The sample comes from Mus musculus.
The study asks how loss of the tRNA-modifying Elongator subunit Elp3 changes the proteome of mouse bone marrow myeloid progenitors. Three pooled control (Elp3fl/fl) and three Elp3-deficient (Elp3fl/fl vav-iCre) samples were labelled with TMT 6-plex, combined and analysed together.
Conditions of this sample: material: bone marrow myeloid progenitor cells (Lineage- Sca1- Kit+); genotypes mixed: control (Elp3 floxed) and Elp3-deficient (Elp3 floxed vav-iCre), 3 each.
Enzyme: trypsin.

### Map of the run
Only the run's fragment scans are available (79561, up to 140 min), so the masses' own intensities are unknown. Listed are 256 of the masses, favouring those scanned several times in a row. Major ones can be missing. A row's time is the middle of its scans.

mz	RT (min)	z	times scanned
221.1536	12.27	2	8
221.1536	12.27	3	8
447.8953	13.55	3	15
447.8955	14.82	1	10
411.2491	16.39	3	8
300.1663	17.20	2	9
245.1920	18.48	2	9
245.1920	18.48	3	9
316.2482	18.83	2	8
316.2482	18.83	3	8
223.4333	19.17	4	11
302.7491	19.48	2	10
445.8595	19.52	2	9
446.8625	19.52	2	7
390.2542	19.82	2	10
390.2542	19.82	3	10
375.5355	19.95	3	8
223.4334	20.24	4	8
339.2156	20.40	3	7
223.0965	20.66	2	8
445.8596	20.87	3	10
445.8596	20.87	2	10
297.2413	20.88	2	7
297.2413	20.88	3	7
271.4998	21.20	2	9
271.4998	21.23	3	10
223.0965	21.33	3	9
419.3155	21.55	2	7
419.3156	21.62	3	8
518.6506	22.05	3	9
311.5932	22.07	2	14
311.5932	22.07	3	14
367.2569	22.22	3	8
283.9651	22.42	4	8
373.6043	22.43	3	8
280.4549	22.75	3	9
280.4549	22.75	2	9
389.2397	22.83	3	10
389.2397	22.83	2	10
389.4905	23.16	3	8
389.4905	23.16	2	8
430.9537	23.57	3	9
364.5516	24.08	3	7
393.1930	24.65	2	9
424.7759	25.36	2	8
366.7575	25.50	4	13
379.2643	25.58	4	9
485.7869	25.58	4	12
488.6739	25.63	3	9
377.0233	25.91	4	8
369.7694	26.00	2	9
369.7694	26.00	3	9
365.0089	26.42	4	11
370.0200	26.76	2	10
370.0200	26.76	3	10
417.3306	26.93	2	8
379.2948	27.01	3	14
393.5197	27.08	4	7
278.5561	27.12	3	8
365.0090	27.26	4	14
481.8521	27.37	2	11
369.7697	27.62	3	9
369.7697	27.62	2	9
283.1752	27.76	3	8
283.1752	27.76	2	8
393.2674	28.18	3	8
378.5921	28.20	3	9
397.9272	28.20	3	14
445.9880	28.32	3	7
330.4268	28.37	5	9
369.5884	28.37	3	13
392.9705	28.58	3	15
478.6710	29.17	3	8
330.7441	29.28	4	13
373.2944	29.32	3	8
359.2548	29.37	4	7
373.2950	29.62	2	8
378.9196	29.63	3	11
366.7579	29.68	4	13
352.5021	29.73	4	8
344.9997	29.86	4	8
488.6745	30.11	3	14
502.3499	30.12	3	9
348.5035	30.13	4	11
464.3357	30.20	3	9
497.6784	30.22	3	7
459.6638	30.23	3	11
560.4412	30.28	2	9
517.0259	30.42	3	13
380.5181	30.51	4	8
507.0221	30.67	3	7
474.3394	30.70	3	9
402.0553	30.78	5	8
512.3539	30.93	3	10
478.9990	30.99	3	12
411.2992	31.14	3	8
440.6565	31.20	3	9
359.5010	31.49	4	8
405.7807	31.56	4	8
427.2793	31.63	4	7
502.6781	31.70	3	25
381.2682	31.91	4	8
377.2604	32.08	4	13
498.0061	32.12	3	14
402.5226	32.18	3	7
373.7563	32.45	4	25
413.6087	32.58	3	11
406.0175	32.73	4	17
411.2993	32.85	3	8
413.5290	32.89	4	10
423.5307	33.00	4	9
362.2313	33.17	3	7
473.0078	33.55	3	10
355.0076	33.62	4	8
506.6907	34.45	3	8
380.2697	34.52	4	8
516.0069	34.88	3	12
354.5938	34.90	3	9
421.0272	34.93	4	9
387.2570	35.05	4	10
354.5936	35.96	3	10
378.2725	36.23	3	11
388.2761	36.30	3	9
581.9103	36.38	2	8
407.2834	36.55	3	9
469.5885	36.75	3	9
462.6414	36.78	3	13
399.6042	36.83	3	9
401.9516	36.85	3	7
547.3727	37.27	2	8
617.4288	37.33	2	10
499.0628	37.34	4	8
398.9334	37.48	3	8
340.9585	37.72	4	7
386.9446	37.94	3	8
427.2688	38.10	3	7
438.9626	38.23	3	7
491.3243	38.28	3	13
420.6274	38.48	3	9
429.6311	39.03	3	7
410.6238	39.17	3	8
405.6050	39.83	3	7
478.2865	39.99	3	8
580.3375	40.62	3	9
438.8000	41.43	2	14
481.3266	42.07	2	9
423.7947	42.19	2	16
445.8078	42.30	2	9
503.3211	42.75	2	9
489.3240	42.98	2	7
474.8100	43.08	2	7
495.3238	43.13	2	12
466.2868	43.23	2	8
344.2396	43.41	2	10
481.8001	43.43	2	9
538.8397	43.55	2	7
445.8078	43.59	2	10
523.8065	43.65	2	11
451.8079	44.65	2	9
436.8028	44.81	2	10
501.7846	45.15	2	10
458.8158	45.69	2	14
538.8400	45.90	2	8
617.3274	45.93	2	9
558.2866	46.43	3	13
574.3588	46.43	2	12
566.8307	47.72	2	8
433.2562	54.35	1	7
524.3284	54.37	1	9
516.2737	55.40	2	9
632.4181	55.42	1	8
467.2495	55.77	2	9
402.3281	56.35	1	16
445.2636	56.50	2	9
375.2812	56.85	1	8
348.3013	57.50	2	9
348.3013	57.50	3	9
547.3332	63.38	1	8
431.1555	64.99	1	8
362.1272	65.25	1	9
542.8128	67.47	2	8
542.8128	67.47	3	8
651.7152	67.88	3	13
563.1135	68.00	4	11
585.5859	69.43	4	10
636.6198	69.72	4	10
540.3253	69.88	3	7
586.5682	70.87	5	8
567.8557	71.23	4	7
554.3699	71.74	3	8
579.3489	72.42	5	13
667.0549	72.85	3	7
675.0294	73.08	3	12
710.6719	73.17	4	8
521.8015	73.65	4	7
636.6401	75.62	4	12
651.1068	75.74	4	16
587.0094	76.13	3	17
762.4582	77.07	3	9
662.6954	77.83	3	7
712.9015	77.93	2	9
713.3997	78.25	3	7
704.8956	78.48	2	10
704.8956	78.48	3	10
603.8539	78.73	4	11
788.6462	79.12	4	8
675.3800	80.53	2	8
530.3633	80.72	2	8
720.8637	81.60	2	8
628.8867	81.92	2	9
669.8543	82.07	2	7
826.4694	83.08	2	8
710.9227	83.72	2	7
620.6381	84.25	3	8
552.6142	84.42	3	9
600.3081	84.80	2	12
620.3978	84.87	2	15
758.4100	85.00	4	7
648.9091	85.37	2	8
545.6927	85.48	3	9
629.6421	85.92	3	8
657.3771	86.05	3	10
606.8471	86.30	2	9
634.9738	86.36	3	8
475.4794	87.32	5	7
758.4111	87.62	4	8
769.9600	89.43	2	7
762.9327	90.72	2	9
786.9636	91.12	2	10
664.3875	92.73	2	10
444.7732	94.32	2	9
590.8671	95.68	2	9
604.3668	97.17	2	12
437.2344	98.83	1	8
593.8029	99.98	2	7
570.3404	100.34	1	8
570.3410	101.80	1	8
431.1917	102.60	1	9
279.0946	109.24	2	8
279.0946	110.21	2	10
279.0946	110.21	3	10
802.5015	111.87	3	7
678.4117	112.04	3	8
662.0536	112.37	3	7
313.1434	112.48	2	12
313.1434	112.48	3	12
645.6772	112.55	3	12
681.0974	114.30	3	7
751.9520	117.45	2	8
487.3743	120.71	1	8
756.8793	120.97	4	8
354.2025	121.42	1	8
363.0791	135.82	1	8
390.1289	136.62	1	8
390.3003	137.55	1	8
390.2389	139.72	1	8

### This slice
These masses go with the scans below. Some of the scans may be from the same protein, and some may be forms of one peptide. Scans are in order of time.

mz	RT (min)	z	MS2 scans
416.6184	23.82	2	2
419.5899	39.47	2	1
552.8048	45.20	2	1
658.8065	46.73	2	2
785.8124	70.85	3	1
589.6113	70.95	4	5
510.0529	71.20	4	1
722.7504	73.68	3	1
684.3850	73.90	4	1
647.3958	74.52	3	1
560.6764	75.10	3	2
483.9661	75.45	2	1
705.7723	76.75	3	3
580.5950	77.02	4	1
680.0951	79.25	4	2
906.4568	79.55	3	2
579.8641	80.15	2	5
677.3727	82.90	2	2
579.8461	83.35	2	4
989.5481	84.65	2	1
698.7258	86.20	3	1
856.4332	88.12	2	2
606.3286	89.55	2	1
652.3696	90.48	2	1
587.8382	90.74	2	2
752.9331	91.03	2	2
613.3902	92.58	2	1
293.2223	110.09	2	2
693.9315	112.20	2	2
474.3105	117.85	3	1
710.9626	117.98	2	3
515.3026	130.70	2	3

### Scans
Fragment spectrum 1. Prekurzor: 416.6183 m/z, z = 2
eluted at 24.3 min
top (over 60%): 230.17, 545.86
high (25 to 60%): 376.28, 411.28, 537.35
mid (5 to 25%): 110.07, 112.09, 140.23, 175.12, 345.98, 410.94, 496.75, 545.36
Marked peaks: none
Proposed peptide: unidentified

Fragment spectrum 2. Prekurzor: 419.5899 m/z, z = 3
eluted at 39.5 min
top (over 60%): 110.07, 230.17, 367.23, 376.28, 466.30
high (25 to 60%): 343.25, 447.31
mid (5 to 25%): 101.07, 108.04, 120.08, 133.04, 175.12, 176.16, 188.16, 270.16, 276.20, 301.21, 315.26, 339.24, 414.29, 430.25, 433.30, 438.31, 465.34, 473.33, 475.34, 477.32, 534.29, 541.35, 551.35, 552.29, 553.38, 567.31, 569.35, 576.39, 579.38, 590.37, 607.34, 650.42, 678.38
Marked peaks:
- 376.28: y1+
- 447.31: y2+
- 607.34: y3+
- 678.38: y4+
- 367.23: b1+
- 466.30: b2+
- 579.38: b3+
- 650.42: b4+
- 339.24: a1+
- 438.31: a2+
- 110.07: imm H
- 133.04: imm C(cam)
- 230.17: whole tag
Proposed peptide: [+229.1629]-HVIAC[+57.0215]AK[+229.1629], 99%

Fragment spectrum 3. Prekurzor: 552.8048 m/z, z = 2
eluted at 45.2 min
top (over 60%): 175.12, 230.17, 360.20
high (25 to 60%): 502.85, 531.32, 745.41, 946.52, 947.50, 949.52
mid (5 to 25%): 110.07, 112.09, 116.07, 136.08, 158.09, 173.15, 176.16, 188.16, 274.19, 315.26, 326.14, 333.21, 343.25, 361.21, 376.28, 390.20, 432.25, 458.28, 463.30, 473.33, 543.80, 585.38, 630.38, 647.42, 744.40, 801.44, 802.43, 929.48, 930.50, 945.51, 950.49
Marked peaks:
- 175.12: y1+
- 360.20: y3+
- 744.40: y7+
- 361.21: b1+
- 432.25: b2+
- 531.32: b3+
- 630.38: b4+
- 745.41: b5+
- 802.43: b6+
- 930.50: b7+
- 158.09: y1-NH3+
- 333.21: a1+
- 543.80: precursor-H2O++
- 112.09: imm R-NH3
- 230.17: whole tag
Proposed peptide: [+229.1629]-MAVVDGQR, 99%

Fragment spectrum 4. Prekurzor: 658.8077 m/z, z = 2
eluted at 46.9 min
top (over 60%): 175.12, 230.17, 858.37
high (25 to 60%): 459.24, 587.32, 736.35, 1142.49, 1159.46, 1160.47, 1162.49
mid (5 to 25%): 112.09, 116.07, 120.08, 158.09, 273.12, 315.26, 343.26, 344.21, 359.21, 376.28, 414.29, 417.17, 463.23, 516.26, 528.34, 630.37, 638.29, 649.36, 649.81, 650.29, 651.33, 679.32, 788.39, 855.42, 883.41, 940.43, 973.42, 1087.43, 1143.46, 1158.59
Marked peaks:
- 175.12: y1+
- 638.29: y6+
- 858.37: y8+
- 344.21: b1+
- 459.24: b2+
- 516.26: b3+
- 679.32: b4+
- 736.35: b5+
- 883.41: b6+
- 940.43: b7+
- 1142.49: b9+
- 158.09: y1-NH3+
- 273.12: y2-NH3+
- 417.17: y4-NH3+
- 651.33: a4+
- 855.42: a6+
- 650.29: precursor-NH3++
- 112.09: imm R-NH3
- 120.08: imm F
- 230.17: whole tag
Proposed peptide: [+229.1629]-NDGYGFGSDR, 99%

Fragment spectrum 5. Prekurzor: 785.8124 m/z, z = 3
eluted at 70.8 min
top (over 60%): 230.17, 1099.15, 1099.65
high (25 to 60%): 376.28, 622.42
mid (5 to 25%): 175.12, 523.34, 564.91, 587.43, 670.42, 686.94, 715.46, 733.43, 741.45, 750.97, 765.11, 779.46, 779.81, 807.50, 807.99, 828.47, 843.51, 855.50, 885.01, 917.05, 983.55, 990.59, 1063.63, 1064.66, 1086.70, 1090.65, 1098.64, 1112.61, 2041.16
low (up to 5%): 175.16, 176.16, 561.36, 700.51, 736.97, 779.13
Marked peaks:
- 376.28: y1+
- 523.34: y2+
- 670.42: y3+
- 741.45: y4+
- 855.50: y5+
- 983.55: y7+
- 1112.61: y8+
- 828.47: y11++
- 885.01: y12++
- 587.43: b1+
- 700.51: b2+
- 564.91: b4++
- 622.42: b5++
- 686.94: b6++
- 715.46: b7++
- 750.97: b8++
- 807.99: b9++
- 843.51: b10++
- 917.05: b11++
- 990.59: b12++
- 779.81: precursor-H2O+++
- 230.17: whole tag
Proposed peptide: [+229.1629]-K[+229.1629]IAK[+229.1629]DEGANAFFK[+229.1629], 99%

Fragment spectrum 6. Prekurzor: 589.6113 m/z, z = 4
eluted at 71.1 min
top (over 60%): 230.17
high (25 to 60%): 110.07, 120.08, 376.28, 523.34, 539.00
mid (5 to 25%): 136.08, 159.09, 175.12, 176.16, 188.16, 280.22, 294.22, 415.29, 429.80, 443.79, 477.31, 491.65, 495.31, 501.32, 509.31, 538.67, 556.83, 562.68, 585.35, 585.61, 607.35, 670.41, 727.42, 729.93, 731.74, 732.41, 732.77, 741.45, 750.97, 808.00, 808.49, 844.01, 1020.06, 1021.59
Same neutral mass as scan 5, in a different charge state and at about the same time. The peaks in common include that scan's b8++, b9++, y1+, y2+, y3+ and y4+.
Marked peaks:
- 376.28: y1+
- 523.34: y2+
- 670.41: y3+
- 741.45: y4+
- 294.22: b1++
- 415.29: b5+++
- 477.31: b7+++
- 750.97: b8++
- 808.00: b9++
- 539.00: b9+++
- 562.68: b10+++
- 585.35: precursor-NH3++++
- 120.08: imm F
- 230.17: whole tag
- 585.61: precursor-NH3++++ isotope
Proposed peptide: [+229.1629]-K[+229.1629]IAK[+229.1629]DEGANAFFK[+229.1629], 99%

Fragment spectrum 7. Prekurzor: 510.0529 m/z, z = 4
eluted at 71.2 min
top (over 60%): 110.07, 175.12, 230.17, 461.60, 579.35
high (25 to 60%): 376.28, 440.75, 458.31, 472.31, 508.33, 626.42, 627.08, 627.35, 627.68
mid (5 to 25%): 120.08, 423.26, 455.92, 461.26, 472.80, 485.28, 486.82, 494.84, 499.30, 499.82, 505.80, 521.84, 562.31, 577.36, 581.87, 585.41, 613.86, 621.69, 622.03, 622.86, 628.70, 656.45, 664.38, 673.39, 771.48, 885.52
Marked peaks:
- 175.12: y1+
- 440.75: y7++
- 472.31: b4++
- 521.84: b5++
- 579.35: b6++
- 622.86: b7++
- 673.39: b8++
- 621.69: b12+++
- 461.26: y3-NH3+
- 562.31: y4-NH3+
- 613.86: b7-H2O++
- 664.38: b8-H2O++
- 505.80: precursor-NH3++++
- 120.08: imm F
- 230.17: whole tag
- 622.03: b12+++ isotope
Proposed peptide: [+229.1629]-IK[+229.1629]NEVDSTLTFRR, 99%

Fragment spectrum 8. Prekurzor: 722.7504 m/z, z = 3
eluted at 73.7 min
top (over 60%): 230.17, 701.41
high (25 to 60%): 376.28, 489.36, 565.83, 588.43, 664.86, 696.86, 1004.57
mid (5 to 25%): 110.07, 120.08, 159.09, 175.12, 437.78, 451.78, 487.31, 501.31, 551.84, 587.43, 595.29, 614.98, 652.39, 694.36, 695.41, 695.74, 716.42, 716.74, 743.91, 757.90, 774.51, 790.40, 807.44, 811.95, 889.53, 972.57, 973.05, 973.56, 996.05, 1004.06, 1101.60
Marked peaks:
- 376.28: y1+
- 489.36: y2+
- 588.43: y3+
- 774.51: y4+
- 889.53: y5+
- 790.40: y11++
- 587.43: b1+
- 451.78: b4++
- 501.31: b5++
- 565.83: b6++
- 696.86: b8++
- 972.57: y6-CH4SO+
- 701.41: precursor-CH4SO+++
- 716.74: precursor-H2O+++
- 159.09: imm W
- 230.17: whole tag
Proposed peptide: [+229.1629]-K[+229.1629]SNNVEM[+15.9949]DWVLK[+229.1629], 90%

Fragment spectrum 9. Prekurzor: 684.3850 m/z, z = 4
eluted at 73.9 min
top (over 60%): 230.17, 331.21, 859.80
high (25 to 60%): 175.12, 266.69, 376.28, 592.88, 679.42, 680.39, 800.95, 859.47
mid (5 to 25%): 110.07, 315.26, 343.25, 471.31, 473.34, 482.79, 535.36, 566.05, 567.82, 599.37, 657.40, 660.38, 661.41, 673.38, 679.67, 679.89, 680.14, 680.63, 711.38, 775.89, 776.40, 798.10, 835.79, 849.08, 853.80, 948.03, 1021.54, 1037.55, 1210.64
Marked peaks:
- 175.12: y1+
- 266.69: y2++
- 661.41: y3+
- 331.21: y3++
- 1021.54: y7+
- 567.82: y8++
- 711.38: y11++
- 775.89: y12++
- 798.10: y17+++
- 343.25: b1+
- 471.31: b2+
- 599.37: b3+
- 535.36: b5++
- 592.88: b6++
- 657.40: b7++
- 800.95: b10++
- 1037.55: b15++
- 315.26: a1+
- 679.89: precursor-H2O++++
- 680.14: precursor-NH3++++
- 230.17: whole tag
- 680.39: precursor-NH3++++ isotope
- 680.63: precursor-NH3++++ 2nd isotope
- 776.40: y12++ isotope
Proposed peptide: [+229.1629]-LQQLK[+229.1629]DETGELSSADEK[+229.1629]R, 99%

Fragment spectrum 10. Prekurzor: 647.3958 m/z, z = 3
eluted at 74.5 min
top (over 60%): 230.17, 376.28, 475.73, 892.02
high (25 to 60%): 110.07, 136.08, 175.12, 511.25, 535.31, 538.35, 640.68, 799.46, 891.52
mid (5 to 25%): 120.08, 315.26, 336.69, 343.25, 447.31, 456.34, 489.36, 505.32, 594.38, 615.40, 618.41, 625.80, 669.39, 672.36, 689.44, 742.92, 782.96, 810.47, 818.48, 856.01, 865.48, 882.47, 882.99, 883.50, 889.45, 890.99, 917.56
Marked peaks:
- 376.28: y1+
- 505.32: y2+
- 865.48: y6+
- 669.39: y8++
- 742.92: y9++
- 799.46: y10++
- 343.25: b1+
- 456.34: b2+
- 538.35: b5++
- 782.96: b10++
- 315.26: a1+
- 120.08: imm F
- 230.17: whole tag
Proposed peptide: [+229.1629]-ILFK[+229.1629]DSSSVEK[+229.1629], 99%

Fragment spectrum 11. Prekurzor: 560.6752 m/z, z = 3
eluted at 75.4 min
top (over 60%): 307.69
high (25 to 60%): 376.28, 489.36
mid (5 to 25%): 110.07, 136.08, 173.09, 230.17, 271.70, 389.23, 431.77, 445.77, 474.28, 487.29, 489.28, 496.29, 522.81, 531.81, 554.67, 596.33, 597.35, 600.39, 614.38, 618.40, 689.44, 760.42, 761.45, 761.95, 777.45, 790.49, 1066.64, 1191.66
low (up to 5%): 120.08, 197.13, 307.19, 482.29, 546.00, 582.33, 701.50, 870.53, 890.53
Marked peaks:
- 376.28: y1+
- 489.36: y2+
- 618.40: y3+
- 689.44: y4+
- 790.49: y5+
- 1066.64: y7+
- 614.38: b3+
- 307.69: b3++
- 777.45: b4+
- 389.23: b4++
- 890.53: b5+
- 445.77: b5++
- 496.29: b6++
- 531.81: b7++
- 1191.66: b8+
- 596.33: b8++
- 600.39: y3-H2O+
- 582.33: y8-H2O++
- 597.35: b3-NH3+
- 760.42: b4-NH3+
- 487.29: b6-H2O++
- 522.81: b7-H2O++
- 554.67: precursor-H2O+++
- 173.09: int TA
- 136.08: imm Y
- 230.17: whole tag
Proposed peptide: [+229.1629]-RLDYITAEIK[+229.1629], 99%

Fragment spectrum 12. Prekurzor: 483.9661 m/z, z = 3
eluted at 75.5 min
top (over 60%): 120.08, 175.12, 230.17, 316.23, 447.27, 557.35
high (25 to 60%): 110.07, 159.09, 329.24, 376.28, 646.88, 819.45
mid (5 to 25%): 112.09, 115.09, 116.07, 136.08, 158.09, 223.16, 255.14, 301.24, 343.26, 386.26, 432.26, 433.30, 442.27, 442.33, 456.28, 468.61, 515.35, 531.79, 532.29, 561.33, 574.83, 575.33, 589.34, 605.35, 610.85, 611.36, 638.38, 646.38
Marked peaks:
- 175.12: y1+
- 316.23: y3++
- 447.27: y5++
- 561.33: y7++
- 329.24: b1+
- 557.35: b3+
- 819.45: b5+
- 158.09: y1-NH3+
- 515.35: y2-NH3+
- 301.24: a1+
- 112.09: imm R-NH3
- 120.08: imm F
- 230.17: whole tag
Proposed peptide: [+229.1629]-VLDFDVK[+229.1629]R, 98%

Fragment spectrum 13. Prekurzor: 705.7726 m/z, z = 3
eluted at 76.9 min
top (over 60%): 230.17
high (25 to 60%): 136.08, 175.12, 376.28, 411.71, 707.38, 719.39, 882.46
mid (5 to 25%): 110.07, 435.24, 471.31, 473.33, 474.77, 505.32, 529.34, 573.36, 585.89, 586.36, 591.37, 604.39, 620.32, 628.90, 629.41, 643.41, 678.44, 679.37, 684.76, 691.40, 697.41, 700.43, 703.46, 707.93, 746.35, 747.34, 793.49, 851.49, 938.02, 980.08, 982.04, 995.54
Marked peaks:
- 376.28: y1+
- 505.32: y2+
- 604.39: y3+
- 703.46: y4+
- 529.34: b5++
- 586.36: b7++
- 230.17: whole tag
Proposed peptide: [+229.1629]-K[+229.1629]ILQ[+0.9840]DGGLQVVEK[+229.1629], 90%

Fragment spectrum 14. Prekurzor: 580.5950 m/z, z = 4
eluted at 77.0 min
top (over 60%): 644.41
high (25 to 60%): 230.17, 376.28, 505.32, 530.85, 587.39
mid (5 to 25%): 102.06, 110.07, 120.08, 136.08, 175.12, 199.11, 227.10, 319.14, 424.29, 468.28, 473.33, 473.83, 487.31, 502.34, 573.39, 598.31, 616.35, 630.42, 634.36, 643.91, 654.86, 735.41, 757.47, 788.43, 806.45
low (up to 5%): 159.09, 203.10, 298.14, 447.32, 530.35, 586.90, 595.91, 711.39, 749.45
Marked peaks:
- 376.28: y1+
- 505.32: y2+
- 634.36: y3+
- 735.41: y4+
- 806.45: y5+
- 424.29: b3++
- 473.83: b4++
- 502.34: b5++
- 530.85: b6++
- 587.39: b7++
- 644.41: b8++
- 757.47: b10++
- 487.31: y2-H2O+
- 616.35: y3-H2O+
- 788.43: y5-H2O+
- 199.11: int PE-CO
- 227.10: int PE
- 298.14: int PEA
- 102.06: imm E
- 120.08: imm F
- 230.17: whole tag
Proposed peptide: [+229.1629]-K[+229.1629]IFVGGLNPEATEEK[+229.1629], 99%

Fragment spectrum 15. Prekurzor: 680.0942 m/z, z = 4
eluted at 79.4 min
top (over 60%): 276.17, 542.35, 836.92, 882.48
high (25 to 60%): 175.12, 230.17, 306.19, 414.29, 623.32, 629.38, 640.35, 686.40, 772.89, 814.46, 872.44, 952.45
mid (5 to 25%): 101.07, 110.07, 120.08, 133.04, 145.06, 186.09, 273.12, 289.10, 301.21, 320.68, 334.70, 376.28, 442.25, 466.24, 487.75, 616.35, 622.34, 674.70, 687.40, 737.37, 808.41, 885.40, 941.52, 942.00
Marked peaks:
- 175.12: y1+
- 640.35: y5+
- 320.68: y5++
- 623.32: y10++
- 737.37: y12++
- 772.89: y13++
- 808.41: y14++
- 836.92: y15++
- 872.44: y16++
- 952.45: y17++
- 301.21: b1+
- 414.29: b2+
- 542.35: b3+
- 629.38: b4+
- 686.40: b5+
- 814.46: b6+
- 273.12: y2-NH3+
- 622.34: y5-H2O+
- 145.06: int SG
- 186.09: int GQ
- 289.10: int QC[+57.0215]
- 466.24: int PPRD
- 101.07: imm Q
- 120.08: imm F
- 133.04: imm C(cam)
- 230.17: whole tag
Proposed peptide: [+229.1629]-ALQSGQC[+57.0215]AGAALDVFTEEPPRDR, 99%

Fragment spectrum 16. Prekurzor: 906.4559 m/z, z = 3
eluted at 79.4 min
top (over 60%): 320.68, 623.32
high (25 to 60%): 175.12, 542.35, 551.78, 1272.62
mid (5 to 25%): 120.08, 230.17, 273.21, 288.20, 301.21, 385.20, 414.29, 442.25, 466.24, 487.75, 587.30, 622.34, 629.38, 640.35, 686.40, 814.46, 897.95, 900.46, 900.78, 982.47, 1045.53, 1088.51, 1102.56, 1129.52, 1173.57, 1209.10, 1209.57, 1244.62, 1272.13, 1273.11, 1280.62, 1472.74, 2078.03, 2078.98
The same neutral mass as scan 15, at another charge and at about the same time. The peaks in common include that scan's b3+, b4+, b5+, b6+, y1+, y5+, y5++ and y10++.
Marked peaks:
- 175.12: y1+
- 640.35: y5+
- 320.68: y5++
- 385.20: y6++
- 623.32: y10++
- 1088.51: y20++
- 301.21: b1+
- 414.29: b2+
- 542.35: b3+
- 629.38: b4+
- 686.40: b5+
- 814.46: b6+
- 1045.53: b8+
- 1102.56: b9+
- 1244.62: b11+
- 1472.74: b13+
- 1272.13: b22++
- 622.34: y5-H2O+
- 982.47: y8-NH3+
- 1129.52: y9-NH3+
- 273.21: a1+
- 900.46: precursor-H2O+++
- 900.78: precursor-NH3+++
- 466.24: int PPRD
- 120.08: imm F
- 230.17: whole tag
- 1272.62: b22++ isotope
Proposed peptide: [+229.1629]-ALQSGQC[+57.0215]AGAALDVFTEEPPRDR, 99%

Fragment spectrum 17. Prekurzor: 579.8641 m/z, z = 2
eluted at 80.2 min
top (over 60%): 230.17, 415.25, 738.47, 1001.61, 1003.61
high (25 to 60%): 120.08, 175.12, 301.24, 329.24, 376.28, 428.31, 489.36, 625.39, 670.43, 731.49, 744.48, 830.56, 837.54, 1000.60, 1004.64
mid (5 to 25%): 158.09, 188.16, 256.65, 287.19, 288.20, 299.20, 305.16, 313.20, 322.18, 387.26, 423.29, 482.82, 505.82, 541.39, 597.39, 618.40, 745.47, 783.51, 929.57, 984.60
Marked peaks:
- 175.12: y1+
- 322.18: y2+
- 744.48: y6+
- 287.19: b1+
- 415.25: b2+
- 625.39: b4+
- 738.47: b5+
- 837.54: b6+
- 984.60: b7+
- 158.09: y1-NH3+
- 305.16: y2-NH3+
- 387.26: a2+
- 120.08: imm F
- 230.17: whole tag
Proposed peptide: [+229.1629]-GQPLLVFR, 99%

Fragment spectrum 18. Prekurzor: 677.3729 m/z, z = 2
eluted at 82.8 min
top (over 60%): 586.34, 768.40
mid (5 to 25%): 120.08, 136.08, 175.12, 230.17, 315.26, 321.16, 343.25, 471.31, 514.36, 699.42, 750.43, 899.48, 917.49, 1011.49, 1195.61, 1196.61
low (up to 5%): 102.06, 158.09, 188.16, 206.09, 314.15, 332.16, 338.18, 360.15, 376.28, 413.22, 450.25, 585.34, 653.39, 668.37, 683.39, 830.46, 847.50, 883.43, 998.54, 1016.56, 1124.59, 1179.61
Marked peaks:
- 175.12: y1+
- 338.18: y2+
- 768.40: y6+
- 883.43: y7+
- 1011.49: y8+
- 343.25: b1+
- 471.31: b2+
- 586.34: b3+
- 683.39: b4+
- 830.46: b5+
- 917.49: b6+
- 1016.56: b7+
- 158.09: y1-NH3+
- 321.16: y2-NH3+
- 899.48: b6-H2O+
- 998.54: b7-H2O+
- 315.26: a1+
- 668.37: precursor-H2O++
- 314.15: int PFS-H2O
- 332.16: int PFS
- 360.15: int DPF
- 120.08: imm F
- 136.08: imm Y
- 230.17: whole tag
Proposed peptide: [+229.1629]-LQDPFSVYR, 99%

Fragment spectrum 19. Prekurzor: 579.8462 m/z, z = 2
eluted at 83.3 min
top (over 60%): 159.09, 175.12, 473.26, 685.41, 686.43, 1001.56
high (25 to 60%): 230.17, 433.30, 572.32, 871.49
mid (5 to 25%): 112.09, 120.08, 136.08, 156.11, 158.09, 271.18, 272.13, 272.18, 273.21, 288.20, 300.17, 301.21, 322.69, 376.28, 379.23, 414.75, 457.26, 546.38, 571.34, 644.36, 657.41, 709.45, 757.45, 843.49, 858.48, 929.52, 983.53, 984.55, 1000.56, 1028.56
Marked peaks:
- 175.12: y1+
- 288.20: y2+
- 686.43: y5+
- 858.48: y7+
- 301.21: b1+
- 473.26: b3+
- 572.32: b4+
- 685.41: b5+
- 871.49: b6+
- 158.09: y1-NH3+
- 271.18: y2-NH3+
- 457.26: y3-NH3+
- 273.21: a1+
- 657.41: a5+
- 843.49: a6+
- 272.13: int GDV
- 272.18: int LW-CO
- 300.17: int LW
- 112.09: imm R-NH3
- 159.09: imm W
- 230.17: whole tag
Proposed peptide: [+229.1629]-AGDVLWLR, 99%

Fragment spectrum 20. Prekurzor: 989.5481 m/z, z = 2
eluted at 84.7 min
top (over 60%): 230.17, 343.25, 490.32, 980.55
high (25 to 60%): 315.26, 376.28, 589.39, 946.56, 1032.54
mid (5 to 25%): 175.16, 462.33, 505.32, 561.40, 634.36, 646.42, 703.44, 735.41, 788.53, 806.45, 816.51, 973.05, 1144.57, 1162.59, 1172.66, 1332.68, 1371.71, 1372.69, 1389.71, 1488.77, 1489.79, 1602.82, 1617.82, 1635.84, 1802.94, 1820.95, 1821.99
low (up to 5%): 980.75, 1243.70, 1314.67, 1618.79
Marked peaks: none
Proposed peptide: unknown

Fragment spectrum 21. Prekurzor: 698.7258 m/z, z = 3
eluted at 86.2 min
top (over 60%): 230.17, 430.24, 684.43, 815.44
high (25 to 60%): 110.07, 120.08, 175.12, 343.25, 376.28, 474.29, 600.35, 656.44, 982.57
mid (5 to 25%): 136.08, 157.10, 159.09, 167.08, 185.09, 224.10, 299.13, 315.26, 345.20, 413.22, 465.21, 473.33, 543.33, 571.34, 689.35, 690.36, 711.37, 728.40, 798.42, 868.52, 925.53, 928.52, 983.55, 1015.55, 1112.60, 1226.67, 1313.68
Marked peaks:
- 175.12: y1+
- 430.24: y4+
- 543.33: y5+
- 600.35: y6+
- 728.40: y7+
- 815.44: y8+
- 928.52: y9+
- 1015.55: y10+
- 1112.60: y11+
- 1226.67: y13+
- 1313.68: y14+
- 343.25: b1+
- 474.29: b2+
- 571.34: b3+
- 684.43: b4+
- 868.52: b6+
- 925.53: b7+
- 982.57: b8+
- 413.22: y4-NH3+
- 711.37: y7-NH3+
- 798.42: y8-NH3+
- 315.26: a1+
- 656.44: a4+
- 157.10: int PS-CO
- 167.08: int PS-H2O
- 185.09: int PS
- 299.13: int PSGG
- 230.17: whole tag
Proposed peptide: [+229.1629]-IMPLPSGGPSISQGLPASR, 99%

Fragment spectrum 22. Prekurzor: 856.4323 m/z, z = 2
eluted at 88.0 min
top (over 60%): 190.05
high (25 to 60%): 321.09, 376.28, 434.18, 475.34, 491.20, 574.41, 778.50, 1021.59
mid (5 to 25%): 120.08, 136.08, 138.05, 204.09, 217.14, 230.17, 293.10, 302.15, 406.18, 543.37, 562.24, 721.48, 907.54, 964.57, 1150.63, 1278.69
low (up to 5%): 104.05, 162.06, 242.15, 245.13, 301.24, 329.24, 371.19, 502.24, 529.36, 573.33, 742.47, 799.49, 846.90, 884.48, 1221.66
Marked peaks:
- 376.28: y1+
- 475.34: y2+
- 574.41: y3+
- 721.48: y4+
- 778.50: y5+
- 964.57: y7+
- 1021.59: y8+
- 1150.63: y9+
- 1221.66: y10+
- 1278.69: y11+
- 190.05: b1+
- 321.09: b2+
- 434.18: b3+
- 491.20: b4+
- 562.24: b5+
- 162.06: a1+
- 293.10: a2+
- 406.18: a3+
- 217.14: int ML-CO
- 242.15: int LGA
- 245.13: int ML
- 302.15: int MLG
- 371.19: int LGAE
- 104.05: imm M
- 120.08: imm F
- 230.17: whole tag
Proposed peptide: [+42.0106]-M[+15.9949]MLGAEGGEGFVVK[+229.1629], 95%

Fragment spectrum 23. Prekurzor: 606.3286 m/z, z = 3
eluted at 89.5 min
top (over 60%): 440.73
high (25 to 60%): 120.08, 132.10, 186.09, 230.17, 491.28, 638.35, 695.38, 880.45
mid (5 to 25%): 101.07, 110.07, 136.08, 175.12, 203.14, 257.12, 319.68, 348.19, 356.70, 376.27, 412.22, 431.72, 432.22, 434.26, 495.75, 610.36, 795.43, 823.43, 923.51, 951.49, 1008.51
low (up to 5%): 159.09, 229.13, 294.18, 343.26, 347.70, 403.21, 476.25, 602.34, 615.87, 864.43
Marked peaks: none
Proposed peptide: no confident match

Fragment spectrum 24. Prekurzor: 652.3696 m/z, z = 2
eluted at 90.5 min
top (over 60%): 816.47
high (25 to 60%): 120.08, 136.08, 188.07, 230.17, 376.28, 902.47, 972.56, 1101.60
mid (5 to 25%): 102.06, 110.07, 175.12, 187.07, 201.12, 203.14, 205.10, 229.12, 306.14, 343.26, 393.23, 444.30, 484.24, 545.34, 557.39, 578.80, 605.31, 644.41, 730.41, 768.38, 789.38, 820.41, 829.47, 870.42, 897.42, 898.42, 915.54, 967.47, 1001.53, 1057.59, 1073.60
Marked peaks:
- 203.14: y2+
- 343.26: b1+
- 444.30: b2+
- 557.39: b3+
- 644.41: b4+
- 816.47: b6+
- 915.54: b7+
- 972.56: b8+
- 1101.60: b9+
- 1073.60: a9+
- 102.06: imm E
- 230.17: whole tag
Proposed peptide: [+229.1629]-LTLSGDVGELA, 99%

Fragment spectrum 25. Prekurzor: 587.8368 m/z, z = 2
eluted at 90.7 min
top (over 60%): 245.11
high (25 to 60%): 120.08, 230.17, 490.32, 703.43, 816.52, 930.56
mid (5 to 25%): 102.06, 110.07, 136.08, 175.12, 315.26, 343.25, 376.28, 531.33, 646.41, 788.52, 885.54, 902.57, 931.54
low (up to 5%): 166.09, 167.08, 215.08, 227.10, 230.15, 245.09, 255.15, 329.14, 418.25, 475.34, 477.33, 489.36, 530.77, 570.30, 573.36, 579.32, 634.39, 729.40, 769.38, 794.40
Marked peaks:
- 245.11: y2+
- 343.25: b1+
- 490.32: b2+
- 646.41: b4+
- 703.43: b5+
- 816.52: b6+
- 930.56: b7+
- 227.10: y2-H2O+
- 315.26: a1+
- 788.52: a6+
- 902.57: a7+
- 579.32: precursor-NH3++
- 102.06: imm E
- 120.08: imm F
- 230.17: whole tag
Proposed peptide: [+229.1629]-IFVGGLNPE, 99%

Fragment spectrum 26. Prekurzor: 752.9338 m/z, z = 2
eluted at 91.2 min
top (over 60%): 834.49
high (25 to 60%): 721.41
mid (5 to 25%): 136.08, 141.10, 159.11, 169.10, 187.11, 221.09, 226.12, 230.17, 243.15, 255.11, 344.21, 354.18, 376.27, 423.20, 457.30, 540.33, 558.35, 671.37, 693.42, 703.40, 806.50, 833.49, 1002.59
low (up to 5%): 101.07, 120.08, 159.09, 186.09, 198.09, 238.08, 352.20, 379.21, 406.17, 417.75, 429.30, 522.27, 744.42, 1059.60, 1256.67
Marked peaks:
- 671.37: y7+
- 344.21: b1+
- 457.30: b2+
- 558.35: b3+
- 721.41: b4+
- 834.49: b5+
- 1002.59: b7+
- 1059.60: b8+
- 540.33: b3-H2O+
- 703.40: b4-H2O+
- 1256.67: b10-H2O+
- 429.30: a2+
- 693.42: a4+
- 806.50: a5+
- 744.42: precursor-NH3++
- 141.10: int PA-CO
- 159.11: int SV-CO
- 169.10: int PA
- 186.09: int GQ
- 187.11: int SV
- 226.12: int PAG
- 354.18: int PAGQ
- 101.07: imm Q
- 136.08: imm Y
- 230.17: whole tag
Proposed peptide: [+229.1629]-NITYLPAGQSVL, 99%

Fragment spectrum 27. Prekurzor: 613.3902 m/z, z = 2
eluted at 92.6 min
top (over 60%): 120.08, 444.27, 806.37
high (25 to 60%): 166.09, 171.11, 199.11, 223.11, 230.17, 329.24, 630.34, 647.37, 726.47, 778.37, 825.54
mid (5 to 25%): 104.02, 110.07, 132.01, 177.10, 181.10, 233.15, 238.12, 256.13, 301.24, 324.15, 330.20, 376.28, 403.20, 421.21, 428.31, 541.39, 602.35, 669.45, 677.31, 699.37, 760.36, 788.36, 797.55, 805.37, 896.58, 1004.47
Marked peaks:
- 233.15: y2+
- 330.20: y3+
- 329.24: b1+
- 428.31: b2+
- 541.39: b3+
- 669.45: b5+
- 726.47: b6+
- 825.54: b7+
- 896.58: b8+
- 301.24: a1+
- 797.55: a7+
- 230.17: whole tag
Proposed peptide: [+229.1629]-VVLAGGVAPTL, 99%

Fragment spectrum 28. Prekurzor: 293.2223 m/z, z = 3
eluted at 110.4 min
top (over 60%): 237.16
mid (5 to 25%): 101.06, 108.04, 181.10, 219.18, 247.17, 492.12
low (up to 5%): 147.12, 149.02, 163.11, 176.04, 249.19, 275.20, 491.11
Marked peaks: none
Proposed peptide: unassigned

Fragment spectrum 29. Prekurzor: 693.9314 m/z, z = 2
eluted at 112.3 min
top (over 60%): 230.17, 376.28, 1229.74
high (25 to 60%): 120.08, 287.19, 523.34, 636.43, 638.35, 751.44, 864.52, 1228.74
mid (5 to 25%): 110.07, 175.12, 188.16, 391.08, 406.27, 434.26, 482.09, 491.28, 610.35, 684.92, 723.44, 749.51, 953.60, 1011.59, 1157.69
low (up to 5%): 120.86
Marked peaks:
- 376.28: y1+
- 523.34: y2+
- 636.43: y3+
- 749.51: y4+
- 953.60: y6+
- 287.19: b1+
- 434.26: b2+
- 491.28: b3+
- 638.35: b4+
- 751.44: b5+
- 864.52: b6+
- 1011.59: b7+
- 406.27: a2+
- 610.35: a4+
- 723.44: a5+
- 684.92: precursor-H2O++
- 120.08: imm F
- 230.17: whole tag
Proposed peptide: [+229.1629]-GFGFILFK[+229.1629], 99%

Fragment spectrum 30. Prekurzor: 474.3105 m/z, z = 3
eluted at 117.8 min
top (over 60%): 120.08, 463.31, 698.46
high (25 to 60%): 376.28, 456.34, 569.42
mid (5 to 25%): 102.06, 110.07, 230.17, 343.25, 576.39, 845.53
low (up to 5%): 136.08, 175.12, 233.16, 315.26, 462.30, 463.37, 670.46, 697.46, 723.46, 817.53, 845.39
Marked peaks:
- 376.28: y1+
- 463.31: y2+
- 576.39: y3+
- 723.46: y4+
- 343.25: b1+
- 456.34: b2+
- 569.42: b3+
- 698.46: b4+
- 845.53: b5+
- 315.26: a1+
- 817.53: a5+
- 102.06: imm E
- 120.08: imm F
- 230.17: whole tag
Proposed peptide: [+229.1629]-IILEFLSK[+229.1629], 99%

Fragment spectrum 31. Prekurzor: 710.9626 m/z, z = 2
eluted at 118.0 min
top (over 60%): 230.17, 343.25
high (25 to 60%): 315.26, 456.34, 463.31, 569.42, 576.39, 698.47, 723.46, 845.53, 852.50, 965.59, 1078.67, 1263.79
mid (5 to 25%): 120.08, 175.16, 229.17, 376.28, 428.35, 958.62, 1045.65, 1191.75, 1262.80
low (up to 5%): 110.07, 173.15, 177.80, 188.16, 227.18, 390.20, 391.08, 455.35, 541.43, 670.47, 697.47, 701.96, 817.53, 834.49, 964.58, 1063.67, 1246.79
The same neutral mass as scan 30, at another charge and at about the same time. The peaks in common include scan 30's b2+, b3+, b4+, b5+, y1+, y2+, y3+ and y4+.
Marked peaks:
- 376.28: y1+
- 463.31: y2+
- 576.39: y3+
- 723.46: y4+
- 852.50: y5+
- 965.59: y6+
- 1078.67: y7+
- 343.25: b1+
- 456.34: b2+
- 569.42: b3+
- 698.47: b4+
- 845.53: b5+
- 958.62: b6+
- 1045.65: b7+
- 834.49: y5-H2O+
- 315.26: a1+
- 428.35: a2+
- 541.43: a3+
- 670.47: a4+
- 817.53: a5+
- 701.96: precursor-H2O++
- 227.18: int IL
- 390.20: int LEF
- 120.08: imm F
- 230.17: whole tag
Proposed peptide: [+229.1629]-IILEFLSK[+229.1629], 99%

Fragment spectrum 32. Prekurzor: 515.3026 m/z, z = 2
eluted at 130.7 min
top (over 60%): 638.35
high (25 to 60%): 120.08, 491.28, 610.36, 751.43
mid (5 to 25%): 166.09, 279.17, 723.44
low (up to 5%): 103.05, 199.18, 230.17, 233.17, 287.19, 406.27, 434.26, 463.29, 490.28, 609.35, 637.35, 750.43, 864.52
Relative to scan 29, this peptide measures about 357.26 Da lighter. The peaks in common include scan 29's b1+, b2+, b3+, b4+, b5+ and b6+. Shifted by that mass: that scan's y2+ to 166.09 (y1+ here), y3+ to 279.17 (y2+ here).
Marked peaks:
- 166.09: y1+
- 279.17: y2+
- 287.19: b1+
- 434.26: b2+
- 491.28: b3+
- 638.35: b4+
- 751.43: b5+
- 864.52: b6+
- 406.27: a2+
- 463.29: a3+
- 610.36: a4+
- 723.44: a5+
- 120.08: imm F
- 230.17: whole tag
Proposed peptide: [+229.1629]-GFGFILF, 99%

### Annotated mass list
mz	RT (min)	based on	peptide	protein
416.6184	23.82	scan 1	no label	-
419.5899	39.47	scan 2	[+229.1629]-HVIAC[+57.0215]AK[+229.1629]	Msh2
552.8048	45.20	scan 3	[+229.1629]-MAVVDGQR	Msh2
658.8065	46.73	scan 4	[+229.1629]-NDGYGFGSDR	Hnrnph1 (or a close relative)
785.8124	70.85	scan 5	[+229.1629]-K[+229.1629]IAK[+229.1629]DEGANAFFK[+229.1629]	Slc25a4
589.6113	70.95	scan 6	[+229.1629]-K[+229.1629]IAK[+229.1629]DEGANAFFK[+229.1629]	Slc25a4
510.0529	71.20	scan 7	[+229.1629]-IK[+229.1629]NEVDSTLTFRR	Sdhb
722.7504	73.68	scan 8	[+229.1629]-K[+229.1629]SNNVEM[+15.9949]DWVLK[+229.1629]	Hnrnph1
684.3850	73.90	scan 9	[+229.1629]-LQQLK[+229.1629]DETGELSSADEK[+229.1629]R	Upf1
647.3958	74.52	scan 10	[+229.1629]-ILFK[+229.1629]DSSSVEK[+229.1629]	Hnrnpab
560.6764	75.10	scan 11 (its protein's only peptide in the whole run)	[+229.1629]-RLDYITAEIK[+229.1629]	Pfdn6 (rests on one peptide)
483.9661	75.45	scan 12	[+229.1629]-VLDFDVK[+229.1629]R	Huwe1
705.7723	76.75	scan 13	[+229.1629]-K[+229.1629]ILQ[+0.9840]DGGLQVVEK[+229.1629]	Phgdh
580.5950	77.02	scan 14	[+229.1629]-K[+229.1629]IFVGGLNPEATEEK[+229.1629]	Hnrnpab
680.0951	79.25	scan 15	[+229.1629]-ALQSGQC[+57.0215]AGAALDVFTEEPPRDR	Phgdh
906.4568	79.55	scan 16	[+229.1629]-ALQSGQC[+57.0215]AGAALDVFTEEPPRDR	Phgdh
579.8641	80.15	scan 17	[+229.1629]-GQPLLVFR	Phgdh
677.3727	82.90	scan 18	[+229.1629]-LQDPFSVYR	Sdhb
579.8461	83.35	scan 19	[+229.1629]-AGDVLWLR	Fermt3
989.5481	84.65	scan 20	no label	-
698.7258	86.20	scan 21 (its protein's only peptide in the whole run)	[+229.1629]-IMPLPSGGPSISQGLPASR	Ncor1 (rests on one peptide)
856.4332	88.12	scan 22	[+42.0106]-M[+15.9949]MLGAEGGEGFVVK[+229.1629]	Hnrnph1
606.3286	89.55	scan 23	no label	-
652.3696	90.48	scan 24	[+229.1629]-LTLSGDVGELA	Fermt3
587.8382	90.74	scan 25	[+229.1629]-IFVGGLNPE	Hnrnpab
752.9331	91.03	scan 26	[+229.1629]-NITYLPAGQSVL	Phb1
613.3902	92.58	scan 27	[+229.1629]-VVLAGGVAPTL	Fermt3
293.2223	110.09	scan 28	no label	-
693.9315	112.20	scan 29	[+229.1629]-GFGFILFK[+229.1629]	Hnrnpab
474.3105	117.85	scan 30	[+229.1629]-IILEFLSK[+229.1629]	Msh2
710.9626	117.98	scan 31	[+229.1629]-IILEFLSK[+229.1629]	Msh2
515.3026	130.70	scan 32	[+229.1629]-GFGFILF	Hnrnpab

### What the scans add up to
- Scans 2, 3, 30 and 31: 3 peptides of DNA mismatch repair protein Msh2 (Msh2, P43247). These scans cover residues 152-159, 839-845 and 883-890 of its 935 residues.
- Scans 4, 8 and 22: 3 peptides of Heterogeneous nuclear ribonucleoprotein H (Hnrnph1, O35737). These scans cover residues 1-14, 87-98 and 250-259 of its 449 residues. 1 of the peptides could also come from a close relative.
- Scans 7 and 18: 2 peptides of Succinate dehydrogenase [ubiquinone] iron-sulfur subunit, mitochondrial (Sdhb, Q9CQA3). These scans cover residues 81-93 and 236-244 of its 282 residues.
- Scans 10, 14, 25, 29 and 32: 5 peptides of Heterogeneous nuclear ribonucleoprotein A/B (Hnrnpab, Q99020). These scans cover residues 117-131 and 160-174 of its 285 residues.
- Scans 13, 15, 16 and 17: 3 peptides of D-3-phosphoglycerate dehydrogenase (Phgdh, Q61753). These scans cover residues 21-33, 248-270 and 462-469 of its 533 residues.
- Scans 19, 24 and 27: 3 peptides of Fermitin family homolog 3 (Fermt3, Q8K1B8). These scans cover residues 167-177, 243-250 and 304-314 of its 665 residues.